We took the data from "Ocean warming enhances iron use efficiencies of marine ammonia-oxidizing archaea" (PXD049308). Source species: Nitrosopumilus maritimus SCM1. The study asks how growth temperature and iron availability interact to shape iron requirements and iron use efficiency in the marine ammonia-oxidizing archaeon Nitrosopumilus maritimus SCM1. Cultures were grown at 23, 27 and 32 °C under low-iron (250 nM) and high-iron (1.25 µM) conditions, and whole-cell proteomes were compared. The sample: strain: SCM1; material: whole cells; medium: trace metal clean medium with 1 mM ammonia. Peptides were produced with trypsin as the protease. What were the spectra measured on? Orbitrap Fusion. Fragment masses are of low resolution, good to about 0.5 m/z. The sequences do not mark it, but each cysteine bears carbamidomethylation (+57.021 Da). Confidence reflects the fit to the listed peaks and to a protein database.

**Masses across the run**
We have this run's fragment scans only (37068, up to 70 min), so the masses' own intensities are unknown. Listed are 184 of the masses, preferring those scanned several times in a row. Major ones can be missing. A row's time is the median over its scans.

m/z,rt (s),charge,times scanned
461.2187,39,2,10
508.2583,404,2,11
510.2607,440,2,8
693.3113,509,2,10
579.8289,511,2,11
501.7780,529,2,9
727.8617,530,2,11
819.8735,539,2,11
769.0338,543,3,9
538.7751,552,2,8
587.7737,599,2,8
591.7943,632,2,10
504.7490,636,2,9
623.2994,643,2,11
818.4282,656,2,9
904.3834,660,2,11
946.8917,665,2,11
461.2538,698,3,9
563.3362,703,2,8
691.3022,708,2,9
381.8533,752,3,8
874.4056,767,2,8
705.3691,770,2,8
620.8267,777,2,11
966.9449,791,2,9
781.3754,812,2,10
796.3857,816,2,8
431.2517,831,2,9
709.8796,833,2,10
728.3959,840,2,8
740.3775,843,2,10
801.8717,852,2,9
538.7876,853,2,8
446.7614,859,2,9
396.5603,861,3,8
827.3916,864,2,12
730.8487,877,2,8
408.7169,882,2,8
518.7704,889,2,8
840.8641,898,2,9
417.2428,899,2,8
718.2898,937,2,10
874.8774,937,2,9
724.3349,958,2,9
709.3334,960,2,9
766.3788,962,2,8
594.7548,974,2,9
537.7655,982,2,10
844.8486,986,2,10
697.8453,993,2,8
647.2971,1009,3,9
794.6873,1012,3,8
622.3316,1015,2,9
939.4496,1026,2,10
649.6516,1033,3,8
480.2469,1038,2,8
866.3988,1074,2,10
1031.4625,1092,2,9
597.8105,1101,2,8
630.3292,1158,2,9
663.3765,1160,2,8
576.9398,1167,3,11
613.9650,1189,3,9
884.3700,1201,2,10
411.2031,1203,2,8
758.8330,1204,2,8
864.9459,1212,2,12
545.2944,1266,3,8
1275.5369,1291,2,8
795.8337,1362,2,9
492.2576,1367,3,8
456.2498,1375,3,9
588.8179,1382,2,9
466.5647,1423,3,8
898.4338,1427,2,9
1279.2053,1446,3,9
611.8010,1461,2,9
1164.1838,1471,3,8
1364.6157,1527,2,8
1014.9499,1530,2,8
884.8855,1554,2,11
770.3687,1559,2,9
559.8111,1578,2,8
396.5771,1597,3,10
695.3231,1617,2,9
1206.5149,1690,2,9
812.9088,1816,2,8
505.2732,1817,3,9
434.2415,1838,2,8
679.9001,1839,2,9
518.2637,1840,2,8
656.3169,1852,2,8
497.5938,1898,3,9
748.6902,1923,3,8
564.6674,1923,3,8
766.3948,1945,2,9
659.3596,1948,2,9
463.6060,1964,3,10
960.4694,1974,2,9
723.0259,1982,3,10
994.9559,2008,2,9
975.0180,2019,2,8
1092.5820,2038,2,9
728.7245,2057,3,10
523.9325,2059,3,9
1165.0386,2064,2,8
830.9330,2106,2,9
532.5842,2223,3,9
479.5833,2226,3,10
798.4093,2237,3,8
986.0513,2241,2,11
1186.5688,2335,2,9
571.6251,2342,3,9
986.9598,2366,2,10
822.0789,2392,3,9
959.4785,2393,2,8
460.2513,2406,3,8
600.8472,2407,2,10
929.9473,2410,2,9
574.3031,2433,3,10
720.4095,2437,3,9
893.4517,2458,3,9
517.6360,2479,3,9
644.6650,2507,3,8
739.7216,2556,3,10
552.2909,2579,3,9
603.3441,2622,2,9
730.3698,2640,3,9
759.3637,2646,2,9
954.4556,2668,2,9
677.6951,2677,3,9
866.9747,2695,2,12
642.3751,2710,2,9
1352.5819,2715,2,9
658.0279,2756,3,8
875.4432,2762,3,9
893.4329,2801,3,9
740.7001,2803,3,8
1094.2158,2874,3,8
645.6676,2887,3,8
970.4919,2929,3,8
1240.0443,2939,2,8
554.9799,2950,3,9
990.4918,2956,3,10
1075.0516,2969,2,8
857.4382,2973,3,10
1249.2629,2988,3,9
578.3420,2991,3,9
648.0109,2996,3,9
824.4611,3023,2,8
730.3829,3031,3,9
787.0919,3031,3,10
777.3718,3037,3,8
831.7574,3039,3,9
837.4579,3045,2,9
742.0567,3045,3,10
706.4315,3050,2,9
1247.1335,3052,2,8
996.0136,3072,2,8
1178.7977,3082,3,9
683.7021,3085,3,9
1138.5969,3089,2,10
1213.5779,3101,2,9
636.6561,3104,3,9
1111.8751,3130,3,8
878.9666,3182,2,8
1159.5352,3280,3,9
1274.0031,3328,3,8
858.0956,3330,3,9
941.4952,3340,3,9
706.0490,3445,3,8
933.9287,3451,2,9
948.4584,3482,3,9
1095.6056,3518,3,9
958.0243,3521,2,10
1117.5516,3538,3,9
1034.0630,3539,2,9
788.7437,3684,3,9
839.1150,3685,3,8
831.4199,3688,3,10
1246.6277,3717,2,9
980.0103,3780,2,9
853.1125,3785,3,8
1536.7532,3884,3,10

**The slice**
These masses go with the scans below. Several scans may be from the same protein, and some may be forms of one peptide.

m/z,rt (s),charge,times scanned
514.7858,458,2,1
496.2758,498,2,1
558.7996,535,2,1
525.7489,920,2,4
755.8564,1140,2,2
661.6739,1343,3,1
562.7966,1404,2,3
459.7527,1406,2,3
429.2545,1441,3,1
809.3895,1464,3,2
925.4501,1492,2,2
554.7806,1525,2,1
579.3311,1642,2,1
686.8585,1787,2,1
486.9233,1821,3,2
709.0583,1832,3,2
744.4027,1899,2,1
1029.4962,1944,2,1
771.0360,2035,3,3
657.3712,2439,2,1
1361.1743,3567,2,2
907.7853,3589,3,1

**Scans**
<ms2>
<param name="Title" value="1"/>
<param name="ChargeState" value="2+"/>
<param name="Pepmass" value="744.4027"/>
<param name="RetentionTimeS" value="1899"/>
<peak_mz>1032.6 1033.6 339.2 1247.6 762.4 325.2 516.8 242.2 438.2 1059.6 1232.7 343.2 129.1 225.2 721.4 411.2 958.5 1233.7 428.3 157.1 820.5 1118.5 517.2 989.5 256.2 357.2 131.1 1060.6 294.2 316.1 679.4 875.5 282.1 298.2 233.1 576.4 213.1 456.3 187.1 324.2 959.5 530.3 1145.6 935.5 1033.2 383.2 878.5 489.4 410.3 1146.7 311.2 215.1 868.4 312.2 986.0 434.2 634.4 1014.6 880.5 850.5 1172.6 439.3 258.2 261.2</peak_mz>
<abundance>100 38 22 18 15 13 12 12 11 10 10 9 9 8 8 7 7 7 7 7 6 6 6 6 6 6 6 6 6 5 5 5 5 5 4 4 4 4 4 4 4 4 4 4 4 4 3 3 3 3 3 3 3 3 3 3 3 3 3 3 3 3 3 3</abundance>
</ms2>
Peak annotations: y4 (434.2), y6 +SI (634.4), y7 +S (721.4), y8 +V (820.5), y9 +D (935.5), y10 +P (1032.6), y10(2+) (516.8), y11 +L (1145.6), y12 +S (1232.7), b2 +GV (157.1), b3 +V (256.2), b4 +S (343.2), b5 +L (456.3), y5-NH3 (530.3), y10-H2O (1014.6), b4-H2O (325.2), b5-H2O (438.2), a5 (428.3), a2 or y1-H2O (129.1), y11 13C (1146.7), y12 13C (1233.7)
Leading candidate: GVVSLPDVSSIESAK [near certain, 99%]
Protein: Exonuclease SbcC (Nmar_0714, A9A4C1)

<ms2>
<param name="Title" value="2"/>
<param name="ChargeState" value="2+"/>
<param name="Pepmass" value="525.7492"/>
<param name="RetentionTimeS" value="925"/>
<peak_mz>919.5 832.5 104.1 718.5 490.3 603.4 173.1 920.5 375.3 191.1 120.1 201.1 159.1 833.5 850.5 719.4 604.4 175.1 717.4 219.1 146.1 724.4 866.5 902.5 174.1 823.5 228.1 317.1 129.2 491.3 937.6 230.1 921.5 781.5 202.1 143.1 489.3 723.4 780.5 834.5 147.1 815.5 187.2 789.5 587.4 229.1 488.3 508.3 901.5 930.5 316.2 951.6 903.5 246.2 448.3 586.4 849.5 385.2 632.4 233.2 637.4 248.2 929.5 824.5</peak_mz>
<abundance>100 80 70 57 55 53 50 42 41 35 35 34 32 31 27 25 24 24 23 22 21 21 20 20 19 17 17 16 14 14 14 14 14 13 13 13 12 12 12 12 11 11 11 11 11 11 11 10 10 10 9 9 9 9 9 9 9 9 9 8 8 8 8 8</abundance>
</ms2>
Peak annotations: y1 +R (175.1), y3 +SL (375.3), y4 +D (490.3), y5 +L (603.4), y6 +D (718.5), y7 +N (832.5), y8 +S (919.5), b2 +MS (219.1), b4 +ND (448.3), y8-H2O (901.5), y8-NH3 (902.5), b2-H2O (201.1), b3-NH3 (316.2), a2 (191.1), y4 13C (491.3), y5 13C (604.4), y6 13C (719.4), y7 13C (833.5), y8-NH3 13C (903.5), y8 13C (920.5)
Leading candidate: MSNDLDSLR [near certain, 99%]
Protein: Exonuclease SbcC (Nmar_0714, A9A4C1)

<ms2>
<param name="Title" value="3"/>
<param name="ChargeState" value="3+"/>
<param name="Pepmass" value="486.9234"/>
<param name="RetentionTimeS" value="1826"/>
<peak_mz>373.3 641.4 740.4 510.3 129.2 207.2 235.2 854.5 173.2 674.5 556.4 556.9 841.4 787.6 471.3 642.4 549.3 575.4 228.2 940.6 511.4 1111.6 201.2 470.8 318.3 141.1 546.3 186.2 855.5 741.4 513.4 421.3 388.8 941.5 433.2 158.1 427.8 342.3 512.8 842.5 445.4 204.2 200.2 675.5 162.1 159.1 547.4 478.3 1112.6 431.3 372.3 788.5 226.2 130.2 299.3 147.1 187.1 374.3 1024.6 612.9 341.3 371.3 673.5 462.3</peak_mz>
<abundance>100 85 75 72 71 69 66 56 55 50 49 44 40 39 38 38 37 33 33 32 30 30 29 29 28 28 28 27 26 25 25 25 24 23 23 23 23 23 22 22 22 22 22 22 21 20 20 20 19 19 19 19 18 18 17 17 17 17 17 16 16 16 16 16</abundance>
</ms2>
Peak annotations: y3 +PTR (373.3), y4 +H (510.3), y5 +M (641.4), y6 +V (740.4), y7 +N (854.5), y7(2+) (427.8), y9 +GL (1024.6), y9(2+) (512.8), y10 +S (1111.6), y10(2+) (556.4), y11(2+) +I (612.9), b2 +FS (235.2), y1-NH3 (158.1), a2 (207.2), y3 13C (374.3), y4 13C (511.4), y5 13C (642.4), y6 13C (741.4), y7 13C (855.5), y10 13C (1112.6)
Leading candidate: FSISGLNVMHPTR [near certain, 99%]
Protein: Phosphoglycerate mutase (Nmar_0181, A9A1V6)

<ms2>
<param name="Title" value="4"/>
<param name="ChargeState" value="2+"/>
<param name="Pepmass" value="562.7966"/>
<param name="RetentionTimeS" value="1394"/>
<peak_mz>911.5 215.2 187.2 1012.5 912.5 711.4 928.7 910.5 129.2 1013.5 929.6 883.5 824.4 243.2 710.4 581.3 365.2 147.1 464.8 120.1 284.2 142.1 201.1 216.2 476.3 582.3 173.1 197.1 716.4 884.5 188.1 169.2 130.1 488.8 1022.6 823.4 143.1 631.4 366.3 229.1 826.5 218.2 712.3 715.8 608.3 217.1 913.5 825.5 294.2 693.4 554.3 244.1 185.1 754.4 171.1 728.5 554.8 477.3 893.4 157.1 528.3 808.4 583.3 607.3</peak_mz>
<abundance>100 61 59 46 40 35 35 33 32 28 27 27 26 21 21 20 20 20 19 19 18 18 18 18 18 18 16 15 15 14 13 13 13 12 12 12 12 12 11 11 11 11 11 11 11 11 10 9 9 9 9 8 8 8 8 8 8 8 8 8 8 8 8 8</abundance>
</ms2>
Peak annotations: y1 +K (147.1), y2 +A (218.2), y3 +F (365.2), y5 +SE (581.3), y6 +E (710.4), y7 +L (823.4), y8 +S (910.5), b2 +LT (215.2), b6 (631.4), y1-H2O (129.2), y2-NH3 (201.1), y4-H2O (476.3), y8-NH3 (893.4), b2-H2O (197.1), b3-H2O (284.2), a2 (187.2), imm F (120.1)
Leading candidate: LTSLESEFAK [near certain, 99%]
Protein: Exonuclease SbcC (Nmar_0714, A9A4C1)

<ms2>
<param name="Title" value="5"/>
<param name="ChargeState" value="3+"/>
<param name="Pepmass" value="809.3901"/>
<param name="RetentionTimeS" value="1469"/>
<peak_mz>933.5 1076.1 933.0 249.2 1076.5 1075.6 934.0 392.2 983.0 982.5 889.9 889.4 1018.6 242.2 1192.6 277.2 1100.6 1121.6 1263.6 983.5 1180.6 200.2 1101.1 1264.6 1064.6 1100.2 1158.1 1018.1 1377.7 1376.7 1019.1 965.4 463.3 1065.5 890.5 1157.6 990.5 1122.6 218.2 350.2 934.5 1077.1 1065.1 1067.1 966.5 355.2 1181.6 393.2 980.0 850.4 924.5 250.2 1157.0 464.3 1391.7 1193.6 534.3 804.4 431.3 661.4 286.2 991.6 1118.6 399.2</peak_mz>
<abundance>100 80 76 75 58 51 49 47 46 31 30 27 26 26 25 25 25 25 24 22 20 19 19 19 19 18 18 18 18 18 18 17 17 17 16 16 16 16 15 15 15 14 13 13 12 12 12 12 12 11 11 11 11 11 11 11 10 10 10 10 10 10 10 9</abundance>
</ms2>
Peak annotations: y2 +AK (218.2), y4 +NV (431.3), y6 +TE (661.4), y9 +DDV (990.5), y10 +K (1118.6), y12 +SW (1391.7), y14(2+) +NT (804.4), y16(2+) +GN (889.4), y17(2+) +S (933.0), y18(2+) +V (982.5), y19(2+) +A (1018.1), y20(2+) +D (1075.6), y21(2+) +Y (1157.0), b2 +LY (277.2), b3 +D (392.2), b4 +A (463.3), y2-H2O (200.2), y10-H2O (1100.6), a2 (249.2), a5 (534.3), b3 13C (393.2), y9 13C (991.6)
Leading candidate: LYDAVSGNNTSWKDDVTENVAK [near certain, 99%]
Protein: Cytidyltransferase-like domain-containing protein (Nmar_0252, A9A320)

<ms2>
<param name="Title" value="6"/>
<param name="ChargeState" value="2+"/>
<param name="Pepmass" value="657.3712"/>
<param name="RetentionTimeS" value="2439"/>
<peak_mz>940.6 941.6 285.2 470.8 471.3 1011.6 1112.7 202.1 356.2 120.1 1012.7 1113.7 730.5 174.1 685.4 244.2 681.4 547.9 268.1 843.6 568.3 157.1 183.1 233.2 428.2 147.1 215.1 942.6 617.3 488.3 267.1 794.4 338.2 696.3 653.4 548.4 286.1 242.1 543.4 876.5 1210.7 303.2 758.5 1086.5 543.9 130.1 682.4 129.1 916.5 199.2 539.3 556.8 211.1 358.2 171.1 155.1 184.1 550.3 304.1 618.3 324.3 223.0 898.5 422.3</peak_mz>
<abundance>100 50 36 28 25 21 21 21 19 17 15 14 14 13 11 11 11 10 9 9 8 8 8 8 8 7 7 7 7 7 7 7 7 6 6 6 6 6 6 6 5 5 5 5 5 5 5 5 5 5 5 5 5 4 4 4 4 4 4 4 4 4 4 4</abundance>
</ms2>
Peak annotations: y1 +K (147.1), y4 +DLI (488.3), y5 +E (617.3), y6 +I (730.5), y7 +L (843.6), y7(2+) (422.3), y8 +P (940.6), y8(2+) (470.8), y9 +A (1011.6), y10 +T (1112.7), b2 +NS (202.1), b3 +T (303.2), b5 +AP (471.3), y1-H2O (129.1), y1-NH3 (130.1), y10-H2O(2+) (547.9), b3-H2O (285.2), b4-H2O (356.2), a2 (174.1), y9 13C (1012.7), y10 13C (1113.7)
Leading candidate: NSTAPLIEDLIK [near certain, 99%]
Protein: Exonuclease SbcC (Nmar_0714, A9A4C1)

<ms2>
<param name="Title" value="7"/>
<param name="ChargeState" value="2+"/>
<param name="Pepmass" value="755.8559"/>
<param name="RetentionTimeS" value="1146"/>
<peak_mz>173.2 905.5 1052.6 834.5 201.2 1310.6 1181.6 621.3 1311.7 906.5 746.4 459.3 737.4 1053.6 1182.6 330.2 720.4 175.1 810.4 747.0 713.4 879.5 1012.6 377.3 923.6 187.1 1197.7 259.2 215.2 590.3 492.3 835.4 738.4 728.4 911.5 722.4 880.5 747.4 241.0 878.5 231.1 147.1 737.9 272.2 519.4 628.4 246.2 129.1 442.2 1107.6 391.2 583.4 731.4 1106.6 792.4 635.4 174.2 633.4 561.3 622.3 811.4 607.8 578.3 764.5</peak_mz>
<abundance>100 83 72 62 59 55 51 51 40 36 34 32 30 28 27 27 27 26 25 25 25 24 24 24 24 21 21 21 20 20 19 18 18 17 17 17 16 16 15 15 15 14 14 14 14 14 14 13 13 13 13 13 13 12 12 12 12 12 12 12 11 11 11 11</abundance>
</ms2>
Peak annotations: y1 +R (175.1), y3 +TT (377.3), y4 +D (492.3), y5 +E (621.3), y6 +V (720.4), y7 +N (834.5), y8 +A (905.5), y9 +F (1052.6), y10 +E (1181.6), y11 +E (1310.6), b2 +TV (201.2), b3 +E (330.2), b4 +E (459.3), y2-NH3 (259.2), a2 (173.2), a5 (578.3), a10 (1106.6), precursor-H2O(2+) (746.4), y5 13C (622.3), y7 13C (835.4), y8 13C (906.5), y9 13C (1053.6), y10 13C (1182.6), y11 13C (1311.7)
Leading candidate: TVEEFANVEDTTR [near certain, 99%]
Protein: Cytidyltransferase-like domain-containing protein (Nmar_0252, A9A320)

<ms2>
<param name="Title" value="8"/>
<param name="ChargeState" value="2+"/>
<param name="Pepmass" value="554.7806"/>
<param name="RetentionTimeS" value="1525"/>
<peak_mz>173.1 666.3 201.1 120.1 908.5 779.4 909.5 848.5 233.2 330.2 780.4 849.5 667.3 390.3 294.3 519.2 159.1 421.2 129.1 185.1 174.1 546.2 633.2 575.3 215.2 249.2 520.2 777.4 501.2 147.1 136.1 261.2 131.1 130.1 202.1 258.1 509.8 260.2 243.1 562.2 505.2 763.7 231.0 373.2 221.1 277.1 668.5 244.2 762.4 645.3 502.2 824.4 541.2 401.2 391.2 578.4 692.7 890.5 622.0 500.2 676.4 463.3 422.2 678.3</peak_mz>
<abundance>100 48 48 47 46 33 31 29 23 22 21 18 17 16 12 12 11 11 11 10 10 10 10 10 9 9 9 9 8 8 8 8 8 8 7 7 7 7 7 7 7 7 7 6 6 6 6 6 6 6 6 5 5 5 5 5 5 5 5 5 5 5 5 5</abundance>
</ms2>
Peak annotations: y1 +K (147.1), y3 +NE (390.3), y4 +E (519.2), y4(2+) (260.2), y5 +F (666.3), y6 +L (779.4), y7 +E (908.5), b2 +SL (201.1), b3 +E (330.2), y1-H2O (129.1), y2-H2O (258.1), y3-NH3 (373.2), y4-H2O (501.2), y6-NH3 (762.4), y7-H2O (890.5), a2 (173.1), imm F (120.1), y3 13C (391.2), y5 13C (667.3), y6 13C (780.4), y7 13C (909.5)
Leading candidate: SLELFENEK [near certain, 99%]
Protein: Exonuclease SbcC (Nmar_0714, A9A4C1)

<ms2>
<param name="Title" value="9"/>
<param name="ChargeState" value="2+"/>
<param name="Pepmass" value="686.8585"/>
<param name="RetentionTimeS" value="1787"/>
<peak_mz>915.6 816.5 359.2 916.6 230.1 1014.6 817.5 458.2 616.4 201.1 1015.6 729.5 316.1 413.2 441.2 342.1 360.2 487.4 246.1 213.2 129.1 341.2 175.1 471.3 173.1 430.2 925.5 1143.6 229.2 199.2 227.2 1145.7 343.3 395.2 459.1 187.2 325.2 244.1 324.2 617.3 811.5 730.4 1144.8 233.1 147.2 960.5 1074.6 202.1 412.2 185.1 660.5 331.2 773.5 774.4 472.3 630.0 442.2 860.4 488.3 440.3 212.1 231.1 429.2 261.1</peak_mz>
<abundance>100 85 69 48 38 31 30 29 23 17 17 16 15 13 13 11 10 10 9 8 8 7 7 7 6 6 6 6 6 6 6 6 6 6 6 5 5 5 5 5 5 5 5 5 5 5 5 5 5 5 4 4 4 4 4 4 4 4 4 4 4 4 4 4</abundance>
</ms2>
Peak annotations: y1 +R (175.1), y2 +A (246.1), y4 +QI (487.4), y5 +E (616.4), y6 +L (729.5), y7 +S (816.5), y8 +V (915.6), y9 +V (1014.6), y10 +E (1143.6), b2 +DN (230.1), b4 +EV (458.2), y2-NH3 (229.2), b2-H2O (212.1), b2-NH3 (213.2), b3-H2O (341.2), b3-NH3 (342.1), b4-H2O (440.3), b4-NH3 (441.2), a3 (331.2), a4 (430.2), b3 or y3 (359.2), b4-NH3 13C (442.2), b4 13C (459.1), y4 13C (488.3), y5 13C (617.3), y6 13C (730.4), y7 13C (817.5), y8 13C (916.6), y9 13C (1015.6), y10 13C (1144.8)
Leading candidate: DNEVVSLEQIAR [near certain, 99%]
Protein: CBS domain containing protein (Nmar_0832, A9A5L7)

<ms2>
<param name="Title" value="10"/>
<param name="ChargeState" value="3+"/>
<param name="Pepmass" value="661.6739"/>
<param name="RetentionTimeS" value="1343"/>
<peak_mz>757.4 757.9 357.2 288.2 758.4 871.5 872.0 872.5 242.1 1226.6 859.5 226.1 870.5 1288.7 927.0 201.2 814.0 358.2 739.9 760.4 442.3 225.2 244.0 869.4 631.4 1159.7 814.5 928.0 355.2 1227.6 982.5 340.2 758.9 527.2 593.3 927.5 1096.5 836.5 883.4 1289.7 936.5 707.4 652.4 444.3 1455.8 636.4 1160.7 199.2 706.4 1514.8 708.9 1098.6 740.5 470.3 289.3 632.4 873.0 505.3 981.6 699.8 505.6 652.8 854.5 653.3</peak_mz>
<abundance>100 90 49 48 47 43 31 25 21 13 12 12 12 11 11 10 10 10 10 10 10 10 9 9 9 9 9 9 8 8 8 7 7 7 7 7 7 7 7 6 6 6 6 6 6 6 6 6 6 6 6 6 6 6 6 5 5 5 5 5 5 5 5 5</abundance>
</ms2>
Peak annotations: y2 +LR (288.2), y5 +VED (631.4), y6 +E (760.4), y7 +V (859.5), y10 +GDK (1159.7), y11 +E (1288.7), y12(2+) +Q (708.9), y13(2+) +P (757.4), y14(2+) +I (814.0), y15(2+) +D (871.5), b2 +LQ (242.1), b3 +D (357.2), b4 +I (470.3), y12-H2O(2+) (699.8), b2-NH3 (225.2), b3-NH3 (340.2), a4 (442.3), y16-NH3(2+) or y16-H2O(2+) (927.0), b3 13C (358.2), y10 13C (1160.7), y11 13C (1289.7)
Leading candidate: LQDIPQEGDKVEVEDLR [near certain, 99%]
Protein: CBS domain containing protein (Nmar_0832, A9A5L7)

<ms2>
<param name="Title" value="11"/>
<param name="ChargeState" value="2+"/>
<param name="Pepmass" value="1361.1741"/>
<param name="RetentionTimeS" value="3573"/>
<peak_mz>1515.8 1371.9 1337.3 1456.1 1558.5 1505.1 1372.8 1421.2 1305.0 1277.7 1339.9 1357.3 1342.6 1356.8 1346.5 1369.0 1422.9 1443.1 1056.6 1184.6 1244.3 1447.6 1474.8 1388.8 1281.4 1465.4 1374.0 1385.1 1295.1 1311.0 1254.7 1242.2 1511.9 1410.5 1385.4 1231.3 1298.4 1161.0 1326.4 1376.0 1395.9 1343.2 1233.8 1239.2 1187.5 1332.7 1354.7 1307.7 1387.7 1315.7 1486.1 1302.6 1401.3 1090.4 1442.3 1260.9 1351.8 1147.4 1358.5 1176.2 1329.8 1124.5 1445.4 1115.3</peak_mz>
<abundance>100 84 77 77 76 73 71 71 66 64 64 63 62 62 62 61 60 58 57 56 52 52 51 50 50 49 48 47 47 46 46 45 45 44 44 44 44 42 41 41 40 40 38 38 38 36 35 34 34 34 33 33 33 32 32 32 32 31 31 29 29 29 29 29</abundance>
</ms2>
Peak annotations: y9 (1056.6)
Leading candidate: SETFQGEIDEIDTSIPQLVTEIEK [toss-up, 60%]
Protein: Exonuclease SbcC (Nmar_0714, A9A4C1), if the peptide is right

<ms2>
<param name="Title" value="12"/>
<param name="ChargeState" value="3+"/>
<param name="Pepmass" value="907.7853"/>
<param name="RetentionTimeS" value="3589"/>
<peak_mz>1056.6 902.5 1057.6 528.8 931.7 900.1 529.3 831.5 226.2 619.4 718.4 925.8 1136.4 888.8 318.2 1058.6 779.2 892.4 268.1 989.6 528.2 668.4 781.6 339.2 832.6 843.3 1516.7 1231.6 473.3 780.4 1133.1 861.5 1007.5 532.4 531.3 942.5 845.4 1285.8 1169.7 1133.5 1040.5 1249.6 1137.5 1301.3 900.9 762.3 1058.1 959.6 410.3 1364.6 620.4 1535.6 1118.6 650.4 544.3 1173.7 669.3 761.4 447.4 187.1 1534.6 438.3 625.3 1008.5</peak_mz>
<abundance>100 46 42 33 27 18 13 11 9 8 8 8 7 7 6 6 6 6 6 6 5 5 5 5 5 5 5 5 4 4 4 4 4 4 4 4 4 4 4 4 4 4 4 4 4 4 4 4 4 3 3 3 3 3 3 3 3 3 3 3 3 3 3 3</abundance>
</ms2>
Peak annotations: y5 (619.4), y6 +V (718.4), y7 +L (831.5), y8 +Q (959.6), y9 +P (1056.6), y9(2+) (528.8), y10 +I (1169.7), b3 +SET (318.2), b6 +FQG (650.4), b7 +E (779.2), b8 +I (892.4), b9 +D (1007.5), b10 +E (1136.4), b11 +I (1249.6), b12 +D (1364.6), b7-H2O (761.4), b10-H2O (1118.6), b11-H2O (1231.6), b14-NH3 (1535.6), y5 13C (620.4), y7 13C (832.6), b9 13C (1008.5), y9 13C (1057.6), b10 13C (1137.5)
Leading candidate: SETFQGEIDEIDTSIPQLVTEIEK [near certain, 99%]
Protein: Exonuclease SbcC (Nmar_0714, A9A4C1)

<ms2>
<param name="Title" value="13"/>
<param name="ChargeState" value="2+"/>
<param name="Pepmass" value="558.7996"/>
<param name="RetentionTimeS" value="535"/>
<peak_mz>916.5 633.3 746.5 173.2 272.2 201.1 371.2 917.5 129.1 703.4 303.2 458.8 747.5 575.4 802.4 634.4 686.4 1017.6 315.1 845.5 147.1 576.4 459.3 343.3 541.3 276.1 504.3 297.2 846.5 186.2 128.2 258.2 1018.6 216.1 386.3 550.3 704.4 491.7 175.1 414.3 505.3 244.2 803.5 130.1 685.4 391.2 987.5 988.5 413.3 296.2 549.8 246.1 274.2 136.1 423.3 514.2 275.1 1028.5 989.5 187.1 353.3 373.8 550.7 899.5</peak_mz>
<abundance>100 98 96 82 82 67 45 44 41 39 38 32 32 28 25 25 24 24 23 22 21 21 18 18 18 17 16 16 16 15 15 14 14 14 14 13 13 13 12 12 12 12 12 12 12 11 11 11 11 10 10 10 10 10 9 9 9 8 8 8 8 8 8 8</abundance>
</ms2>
Peak annotations: y1 +K (147.1), y2 +E (276.1), y3 +D (391.2), y4 +L (504.3), y5 +A (575.4), y6 +Q (703.4), y7 +V (802.4), y8 +N (916.5), y8(2+) (458.8), y9 +T (1017.6), b2 +VT (201.1), b3 +N (315.1), b4 +V (414.3), y1-H2O (129.1), y2-H2O (258.2), y6-H2O (685.4), y6-NH3 (686.4), y8-NH3 (899.5), b3-H2O (297.2), a2 (173.2), a4 (386.3), precursor-H2O(2+) (549.8), y6 13C (704.4), y7 13C (803.5), y8 13C (917.5), y9 13C (1018.6)
Leading candidate: VTNVQALDEK [near certain, 99%]
Protein: ABC-1 domain protein (Nmar_1709, A9A2S8)

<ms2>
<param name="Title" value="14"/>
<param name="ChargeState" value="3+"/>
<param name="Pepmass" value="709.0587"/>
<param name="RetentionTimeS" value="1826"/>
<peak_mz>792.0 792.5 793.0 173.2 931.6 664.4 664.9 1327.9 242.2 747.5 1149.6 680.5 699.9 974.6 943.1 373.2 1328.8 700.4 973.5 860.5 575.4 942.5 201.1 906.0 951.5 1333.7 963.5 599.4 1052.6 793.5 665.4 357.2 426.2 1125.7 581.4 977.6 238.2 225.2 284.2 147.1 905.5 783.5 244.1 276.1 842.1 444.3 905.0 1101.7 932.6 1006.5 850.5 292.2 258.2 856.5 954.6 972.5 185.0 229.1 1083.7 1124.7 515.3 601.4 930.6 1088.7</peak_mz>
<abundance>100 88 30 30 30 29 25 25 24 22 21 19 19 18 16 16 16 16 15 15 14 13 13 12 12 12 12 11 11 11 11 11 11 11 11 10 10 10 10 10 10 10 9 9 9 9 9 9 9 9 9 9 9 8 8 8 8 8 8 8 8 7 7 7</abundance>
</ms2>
Peak annotations: y1 +K (147.1), y2 +E (276.1), y5 +PII (599.4), y8 +QVK (954.6), y9 +E (1083.7), y11 +PF (1327.9), y11(2+) (664.4), y14(2+) +PSA (792.0), y17(2+) +DSV (942.5), y18(2+) +Q (1006.5), b2 +LQ (242.2), b3 +D (357.2), b4 +S (444.3), y2-H2O (258.2), y5-H2O (581.4), b2-NH3 (225.2), b4-H2O (426.2), a5 (515.3), y12(2+) or b13(2+) (699.9), y11 13C (1328.8)
Leading candidate: LQDSVPSAPFEQVKPIIEK [near certain, 99%]
Protein: ABC-1 domain protein (Nmar_1709, A9A2S8)

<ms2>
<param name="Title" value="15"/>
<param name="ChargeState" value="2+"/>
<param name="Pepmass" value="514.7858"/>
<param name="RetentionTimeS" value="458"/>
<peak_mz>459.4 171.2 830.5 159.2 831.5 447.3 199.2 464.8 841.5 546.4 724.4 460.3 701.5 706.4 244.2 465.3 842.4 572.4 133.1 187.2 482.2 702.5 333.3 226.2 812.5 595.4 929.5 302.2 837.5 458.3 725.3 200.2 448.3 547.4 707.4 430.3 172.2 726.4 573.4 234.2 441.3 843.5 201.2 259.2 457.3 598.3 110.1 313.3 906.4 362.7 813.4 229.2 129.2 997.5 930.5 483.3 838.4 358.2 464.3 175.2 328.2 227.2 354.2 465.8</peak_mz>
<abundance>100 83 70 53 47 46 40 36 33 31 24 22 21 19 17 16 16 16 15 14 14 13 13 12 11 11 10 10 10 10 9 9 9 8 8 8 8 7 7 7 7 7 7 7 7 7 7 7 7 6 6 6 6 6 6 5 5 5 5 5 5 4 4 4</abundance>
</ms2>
Peak annotations: y2 +SK (234.2), y4 +PQ (459.4), y5 +I (572.4), y6 +E (701.5), y7 +E (830.5), y8 +V (929.5), y8(2+) (465.3), b2 +VV (199.2), b3 +E (328.2), b4 +E (457.3), y1-H2O (129.2), y4-H2O (441.3), y7-H2O (812.5), a2 (171.2), y4 13C (460.3), y5 13C (573.4), y7 13C (831.5), y8 13C (930.5)
Leading candidate: VVEEIPQSK [near certain, 99%]
Protein: Exonuclease SbcC (Nmar_0714, A9A4C1)

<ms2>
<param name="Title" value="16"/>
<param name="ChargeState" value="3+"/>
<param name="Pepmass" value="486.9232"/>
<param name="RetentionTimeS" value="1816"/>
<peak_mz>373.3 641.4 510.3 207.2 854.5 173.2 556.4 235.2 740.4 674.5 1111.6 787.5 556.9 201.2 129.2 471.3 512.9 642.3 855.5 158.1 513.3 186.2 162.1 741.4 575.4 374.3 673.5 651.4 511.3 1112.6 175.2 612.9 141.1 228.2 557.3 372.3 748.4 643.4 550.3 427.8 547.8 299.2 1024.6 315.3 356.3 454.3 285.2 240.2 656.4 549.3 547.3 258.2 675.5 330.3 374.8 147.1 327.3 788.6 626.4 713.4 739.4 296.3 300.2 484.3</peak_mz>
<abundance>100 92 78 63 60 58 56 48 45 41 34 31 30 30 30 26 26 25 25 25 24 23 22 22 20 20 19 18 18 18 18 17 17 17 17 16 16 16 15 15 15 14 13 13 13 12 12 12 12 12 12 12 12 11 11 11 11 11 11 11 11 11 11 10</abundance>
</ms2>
The same precursor as scan 3 and at about the same time. Recurring here: scan 3's y6, y7, y7(2+), y9, y9(2+), y10, y10(2+) and y11(2+).
Peak annotations: y1 +R (175.2), y3 +PT (373.3), y4 +H (510.3), y5 +M (641.4), y6 +V (740.4), y7 +N (854.5), y7(2+) (427.8), y8(2+) +L (484.3), y9 +G (1024.6), y9(2+) (512.9), y10 +S (1111.6), y10(2+) (556.4), y11(2+) +I (612.9), y12(2+) +S (656.4), b2 +FS (235.2), y1-NH3 (158.1), y2-H2O (258.2), y3-NH3 (356.3), b3-H2O (330.3), a2 (207.2), y3 13C (374.3), y4 13C (511.3), y5 13C (642.3), y6 13C (741.4), y7 13C (855.5), y10 13C (1112.6)
Leading candidate: FSISGLNVMHPTR [near certain, 99%]
Protein: Phosphoglycerate mutase (Nmar_0181, A9A1V6)

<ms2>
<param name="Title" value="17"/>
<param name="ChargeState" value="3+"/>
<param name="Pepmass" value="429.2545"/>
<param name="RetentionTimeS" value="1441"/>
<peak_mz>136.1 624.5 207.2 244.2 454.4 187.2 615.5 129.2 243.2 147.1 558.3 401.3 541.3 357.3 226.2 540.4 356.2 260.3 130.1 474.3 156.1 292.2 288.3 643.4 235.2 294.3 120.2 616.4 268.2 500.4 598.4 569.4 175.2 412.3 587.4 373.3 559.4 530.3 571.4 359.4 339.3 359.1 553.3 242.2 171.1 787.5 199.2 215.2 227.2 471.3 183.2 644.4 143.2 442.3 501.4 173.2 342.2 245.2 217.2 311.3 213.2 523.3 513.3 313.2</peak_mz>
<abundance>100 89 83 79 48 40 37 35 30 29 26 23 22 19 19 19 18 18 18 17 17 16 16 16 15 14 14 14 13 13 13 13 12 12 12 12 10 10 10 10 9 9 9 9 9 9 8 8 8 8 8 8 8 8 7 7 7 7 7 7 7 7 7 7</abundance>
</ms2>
Peak annotations: y1 +K (147.1), y2 +L (260.3), y3 +I (373.3), y3(2+) (187.2), y5 +NQ (615.5), b2 +KL (242.2), b3 +D (357.3), b4 +N (471.3), b5 +S (558.3), y1-H2O (129.2), y2-NH3 (243.2), y5-NH3 (598.4), b3-H2O (339.3), b5-H2O (540.4), b5 13C (559.4), y5 13C (616.4)
Leading candidate: KLDNSLNQILK [near certain, 99%]
Protein: Exonuclease SbcC (Nmar_0714, A9A4C1)

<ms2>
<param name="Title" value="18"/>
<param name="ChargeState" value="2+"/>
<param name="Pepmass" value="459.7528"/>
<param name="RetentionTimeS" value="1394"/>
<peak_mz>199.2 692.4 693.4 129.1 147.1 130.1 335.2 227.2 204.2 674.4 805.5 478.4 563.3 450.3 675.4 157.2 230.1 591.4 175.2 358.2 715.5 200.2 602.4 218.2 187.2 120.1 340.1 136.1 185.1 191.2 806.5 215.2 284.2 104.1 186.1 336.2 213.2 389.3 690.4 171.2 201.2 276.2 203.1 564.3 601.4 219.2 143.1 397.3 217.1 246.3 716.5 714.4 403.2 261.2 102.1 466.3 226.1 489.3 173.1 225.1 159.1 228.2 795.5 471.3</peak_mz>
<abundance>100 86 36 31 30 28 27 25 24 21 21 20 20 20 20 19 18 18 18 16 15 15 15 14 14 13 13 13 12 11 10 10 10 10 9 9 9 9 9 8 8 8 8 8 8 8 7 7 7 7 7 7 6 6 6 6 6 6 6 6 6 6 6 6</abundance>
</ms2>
Peak annotations: y1 +K (147.1), y2 +G (204.2), y3 +M (335.2), y4 +D (450.3), y5 +L (563.3), y6 +E (692.4), y7 +I (805.5), y7(2+) (403.2), b2 +LI (227.2), b6 (715.5), y1-H2O (129.1), y6-H2O (674.4), a2 (199.2), imm M (104.1), y5 13C (564.3), y6 13C (693.4), b6 13C (716.5), y7 13C (806.5)
Leading candidate: LIELDMGK [near certain, 99%]
Protein: Phosphoglycerate mutase (Nmar_0181, A9A1V6)

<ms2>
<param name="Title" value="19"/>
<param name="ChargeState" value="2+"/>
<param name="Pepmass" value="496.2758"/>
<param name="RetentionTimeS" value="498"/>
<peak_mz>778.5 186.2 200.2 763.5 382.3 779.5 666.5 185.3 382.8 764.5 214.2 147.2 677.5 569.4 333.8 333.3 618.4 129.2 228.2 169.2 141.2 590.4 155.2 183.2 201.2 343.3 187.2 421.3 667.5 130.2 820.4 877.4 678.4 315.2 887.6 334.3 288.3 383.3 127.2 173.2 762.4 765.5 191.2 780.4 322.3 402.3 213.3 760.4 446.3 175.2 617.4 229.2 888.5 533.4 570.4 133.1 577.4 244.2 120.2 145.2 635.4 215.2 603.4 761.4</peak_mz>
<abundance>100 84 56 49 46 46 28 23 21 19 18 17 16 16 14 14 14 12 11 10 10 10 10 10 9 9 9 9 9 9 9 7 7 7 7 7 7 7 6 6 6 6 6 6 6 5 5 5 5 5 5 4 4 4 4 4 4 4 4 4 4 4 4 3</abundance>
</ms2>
Peak annotations: y1 +K (147.2), y3 +SV (333.3), y4 +I (446.3), y5 +S (533.4), y6 +G (590.4), y7 +S (677.5), y8 +T (778.5), b2 +NV (214.2), b4 +TS (402.3), y1-H2O (129.2), y2-H2O (228.2), y8-H2O (760.4), a2 (186.2), y7 13C (678.4), y8 13C (779.5)
Leading candidate: NVTSGSISVK [near certain, 99%]
Protein: Exonuclease SbcC (Nmar_0714, A9A4C1)

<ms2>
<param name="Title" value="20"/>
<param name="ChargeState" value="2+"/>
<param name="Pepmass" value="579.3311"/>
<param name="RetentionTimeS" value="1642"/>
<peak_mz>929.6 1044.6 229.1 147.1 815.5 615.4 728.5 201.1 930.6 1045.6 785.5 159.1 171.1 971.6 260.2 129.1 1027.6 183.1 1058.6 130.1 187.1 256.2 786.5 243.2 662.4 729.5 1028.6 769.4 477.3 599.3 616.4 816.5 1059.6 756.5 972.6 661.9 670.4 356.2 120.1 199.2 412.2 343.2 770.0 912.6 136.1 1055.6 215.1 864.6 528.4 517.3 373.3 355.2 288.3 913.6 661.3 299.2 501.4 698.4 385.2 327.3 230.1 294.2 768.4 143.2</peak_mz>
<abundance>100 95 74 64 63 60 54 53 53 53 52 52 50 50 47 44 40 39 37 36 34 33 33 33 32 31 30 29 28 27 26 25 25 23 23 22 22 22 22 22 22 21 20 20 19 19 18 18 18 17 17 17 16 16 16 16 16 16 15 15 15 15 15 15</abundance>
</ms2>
Compared with scan 17, the neutral mass is about 128.09 Da lighter. Shared peaks include that scan's y1, y2, y3 and y5. Moved by the same mass: scan 17's b3 to 229.1 (b2 here), b4 to 343.2 (b3 here).
Peak annotations: y1 +K (147.1), y2 +L (260.2), y3 +I (373.3), y4 +Q (501.4), y5 +N (615.4), y6 +L (728.5), y7 +S (815.5), y8 +N (929.6), y9 +D (1044.6), b2 +LD (229.1), b3 +N (343.2), b7 (785.5), y1-H2O (129.1), y8-NH3 (912.6), b4-H2O (412.2), b7-NH3 (768.4), a2 (201.1), y5 13C (616.4), y6 13C (729.5), b7 13C (786.5), y7 13C (816.5), y8 13C (930.6), y9 13C (1045.6)
Leading candidate: LDNSLNQILK [near certain, 99%]
Protein: Exonuclease SbcC (Nmar_0714, A9A4C1)

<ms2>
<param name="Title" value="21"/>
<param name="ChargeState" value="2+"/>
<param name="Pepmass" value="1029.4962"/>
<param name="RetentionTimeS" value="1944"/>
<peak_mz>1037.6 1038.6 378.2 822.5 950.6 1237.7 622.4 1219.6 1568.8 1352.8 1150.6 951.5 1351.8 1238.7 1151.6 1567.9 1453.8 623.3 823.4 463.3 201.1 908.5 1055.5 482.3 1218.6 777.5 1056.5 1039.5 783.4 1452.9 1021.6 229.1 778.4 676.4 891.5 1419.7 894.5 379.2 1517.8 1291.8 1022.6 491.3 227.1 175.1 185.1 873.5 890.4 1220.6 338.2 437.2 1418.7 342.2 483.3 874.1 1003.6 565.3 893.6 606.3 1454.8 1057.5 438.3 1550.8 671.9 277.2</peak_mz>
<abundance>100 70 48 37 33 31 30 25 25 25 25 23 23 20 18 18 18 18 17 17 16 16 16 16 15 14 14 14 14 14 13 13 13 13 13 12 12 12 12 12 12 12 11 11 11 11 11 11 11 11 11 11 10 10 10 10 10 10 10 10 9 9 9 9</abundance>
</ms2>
Peak annotations: y1 +R (175.1), y2 +Y (338.2), y3 +V (437.2), y4 +Q (565.3), y5 +G (622.4), y7 +SL (822.5), y8 +A (893.6), y9 +G (950.6), y10 +S (1037.6), y11 +I (1150.6), y12 +S (1237.7), y13 +N (1351.8), y13(2+) (676.4), y14 +T (1452.9), y15 +D (1567.9), b3 +FDD (378.2), b4 +I (491.3), b5 +D (606.3), b8 +TNS (908.5), b9 +I (1021.6), y15-NH3 (1550.8), b8-H2O (890.4), b8-NH3 (891.5), b12-H2O (1218.6), b14-H2O (1418.7), b14-NH3 (1419.7), a4 (463.3), b12-NH3 or y12-H2O (1219.6), b3 13C (379.2), y7 13C (823.4), y9 13C (951.5), y10 13C (1038.6), y11 13C (1151.6), y12 13C (1238.7)
Leading candidate: FDDIDTNSISGASLGQVYR [near certain, 99%]
Protein: ABC-1 domain protein (Nmar_1709, A9A2S8)

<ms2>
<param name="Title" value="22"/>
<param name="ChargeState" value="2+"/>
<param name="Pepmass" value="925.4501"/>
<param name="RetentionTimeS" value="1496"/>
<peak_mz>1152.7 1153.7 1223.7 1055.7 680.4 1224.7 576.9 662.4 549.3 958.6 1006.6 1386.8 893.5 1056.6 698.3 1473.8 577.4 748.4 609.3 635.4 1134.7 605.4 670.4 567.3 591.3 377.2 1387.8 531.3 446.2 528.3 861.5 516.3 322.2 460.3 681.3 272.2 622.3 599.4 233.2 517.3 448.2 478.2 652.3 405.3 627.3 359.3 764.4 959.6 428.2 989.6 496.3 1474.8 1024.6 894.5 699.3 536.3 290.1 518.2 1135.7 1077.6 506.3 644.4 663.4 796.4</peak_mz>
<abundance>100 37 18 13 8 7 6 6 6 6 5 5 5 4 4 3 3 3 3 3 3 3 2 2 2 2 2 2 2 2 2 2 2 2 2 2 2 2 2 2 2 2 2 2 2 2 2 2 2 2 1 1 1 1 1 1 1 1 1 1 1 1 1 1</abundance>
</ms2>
Peak annotations: y6 (748.4), y7 +I (861.5), y8 +P (958.6), y9 +P (1055.7), y9(2+) (528.3), y10 +P (1152.7), y10(2+) (576.9), y11 +A (1223.7), y12 +Y (1386.8), y13 +S (1473.8), b4 (377.2), b7 +SYA (698.3), y10-H2O (1134.7), b5-H2O (446.2), b6-H2O (609.3), b7-H2O (680.4), a7 (670.4), b7-H2O 13C (681.3), b7 13C (699.3), y8 13C (959.6), y9 13C (1056.6), y10 13C (1153.7), y11 13C (1224.7), y12 13C (1387.8), y13 13C (1474.8)
Leading candidate: MTGSSYAPPPITEEEIK [near certain, 99%]
Protein: CBS domain containing protein (Nmar_0832, A9A5L7)

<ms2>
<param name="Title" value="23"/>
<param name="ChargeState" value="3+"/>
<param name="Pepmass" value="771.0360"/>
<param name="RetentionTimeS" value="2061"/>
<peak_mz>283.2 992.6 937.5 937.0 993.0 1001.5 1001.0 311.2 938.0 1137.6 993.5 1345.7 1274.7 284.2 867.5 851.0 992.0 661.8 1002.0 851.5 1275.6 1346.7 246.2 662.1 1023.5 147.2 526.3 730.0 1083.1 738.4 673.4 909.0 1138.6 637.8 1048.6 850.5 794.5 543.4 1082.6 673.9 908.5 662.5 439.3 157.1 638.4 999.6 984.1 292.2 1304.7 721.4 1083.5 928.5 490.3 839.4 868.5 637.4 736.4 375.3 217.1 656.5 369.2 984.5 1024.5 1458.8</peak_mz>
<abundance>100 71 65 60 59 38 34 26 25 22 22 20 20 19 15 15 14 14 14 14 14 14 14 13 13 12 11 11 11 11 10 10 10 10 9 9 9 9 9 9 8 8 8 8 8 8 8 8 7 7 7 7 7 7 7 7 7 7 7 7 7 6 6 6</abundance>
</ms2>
Peak annotations: y1 +K (147.2), y2 +V (246.2), y3 +E (375.3), y4 +D (490.3), y5 +F (637.4), y6 +T (738.4), y7 +E (867.5), y9 +GV (1023.5), y10 +N (1137.6), y11 +H (1274.7), y11(2+) (637.8), y13 +IA (1458.8), y13(2+) (730.0), y14(2+) +E (794.5), y15(2+) +L (851.0), y16(2+) +D (908.5), y17(2+) +G (937.0), y18(2+) +Q (1001.0), y19(2+) +Y (1082.6), b2 +FY (311.2), b3 +Q (439.3), y18-H2O(2+) (992.0), a2 (283.2), y12(2+) or b12(2+) (673.4), y12 or b12 (1345.7), y7 13C (868.5), y10 13C (1138.6), y11 13C (1275.6)
Leading candidate: FYQGDLEIAHNGVETFDEVK [near certain, 99%]
Protein: Phosphoglycerate mutase (Nmar_0181, A9A1V6)

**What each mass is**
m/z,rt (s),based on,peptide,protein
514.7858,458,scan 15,VVEEIPQSK,Exonuclease SbcC (A9A4C1)
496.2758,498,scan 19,NVTSGSISVK,Exonuclease SbcC (A9A4C1)
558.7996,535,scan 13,VTNVQALDEK,ABC-1 domain protein (A9A2S8)
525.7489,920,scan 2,MSNDLDSLR,Exonuclease SbcC (A9A4C1)
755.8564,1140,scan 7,TVEEFANVEDTTR,Cytidyltransferase-like domain-containing protein (A9A320)
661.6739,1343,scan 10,LQDIPQEGDKVEVEDLR,CBS domain containing protein (A9A5L7)
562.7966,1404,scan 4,LTSLESEFAK,Exonuclease SbcC (A9A4C1)
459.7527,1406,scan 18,LIELDMGK,Phosphoglycerate mutase (A9A1V6)
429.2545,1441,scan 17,KLDNSLNQILK,Exonuclease SbcC (A9A4C1)
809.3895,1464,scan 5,LYDAVSGNNTSWKDDVTENVAK,Cytidyltransferase-like domain-containing protein (A9A320)
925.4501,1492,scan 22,MTGSSYAPPPITEEEIK,CBS domain containing protein (A9A5L7)
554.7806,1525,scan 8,SLELFENEK,Exonuclease SbcC (A9A4C1)
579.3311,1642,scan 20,LDNSLNQILK,Exonuclease SbcC (A9A4C1)
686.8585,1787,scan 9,DNEVVSLEQIAR,CBS domain containing protein (A9A5L7)
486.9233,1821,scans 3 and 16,FSISGLNVMHPTR,Phosphoglycerate mutase (A9A1V6)
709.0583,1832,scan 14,LQDSVPSAPFEQVKPIIEK,ABC-1 domain protein (A9A2S8)
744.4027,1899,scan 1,GVVSLPDVSSIESAK,Exonuclease SbcC (A9A4C1)
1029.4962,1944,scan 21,FDDIDTNSISGASLGQVYR,ABC-1 domain protein (A9A2S8)
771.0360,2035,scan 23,FYQGDLEIAHNGVETFDEVK,Phosphoglycerate mutase (A9A1V6)
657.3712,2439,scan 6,NSTAPLIEDLIK,Exonuclease SbcC (A9A4C1)
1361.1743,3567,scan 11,SETFQGEIDEIDTSIPQLVTEIEK (uncertain),"Exonuclease SbcC (A9A4C1), if the peptide is right"
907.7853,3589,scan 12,SETFQGEIDEIDTSIPQLVTEIEK,Exonuclease SbcC (A9A4C1)

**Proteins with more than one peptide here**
- Scans 1, 2, 4, 6, 8, 12, 15, 17, 19 and 20: 10 peptides of Exonuclease SbcC (Nmar_0714, A9A4C1). These scans cover residues 14-22, 53-64, 101-126, 241-249, 313-322, 355-363, 367-376 and 388-411 of its 426 residues. Scan 11 may belong here too.
- Scans 3, 16, 18 and 23: 3 peptides of Phosphoglycerate mutase (Nmar_0181, A9A1V6). These scans cover residues 81-88, 108-127 and 190-202 of its 207 residues.
- Scans 5 and 7: 2 peptides of Cytidyltransferase-like domain-containing protein (Nmar_0252, A9A320). These scans cover residues 145-166 and 174-186 of its 201 residues.
- Scans 9, 10 and 22: 3 peptides of CBS domain containing protein (Nmar_0832, A9A5L7). These scans cover residues 154-170, 261-272 and 380-396 of its 417 residues.
- Scans 13, 14 and 21: 3 peptides of ABC-1 domain protein (Nmar_1709, A9A2S8). These scans cover residues 83-101, 110-128 and 237-246 of its 514 residues.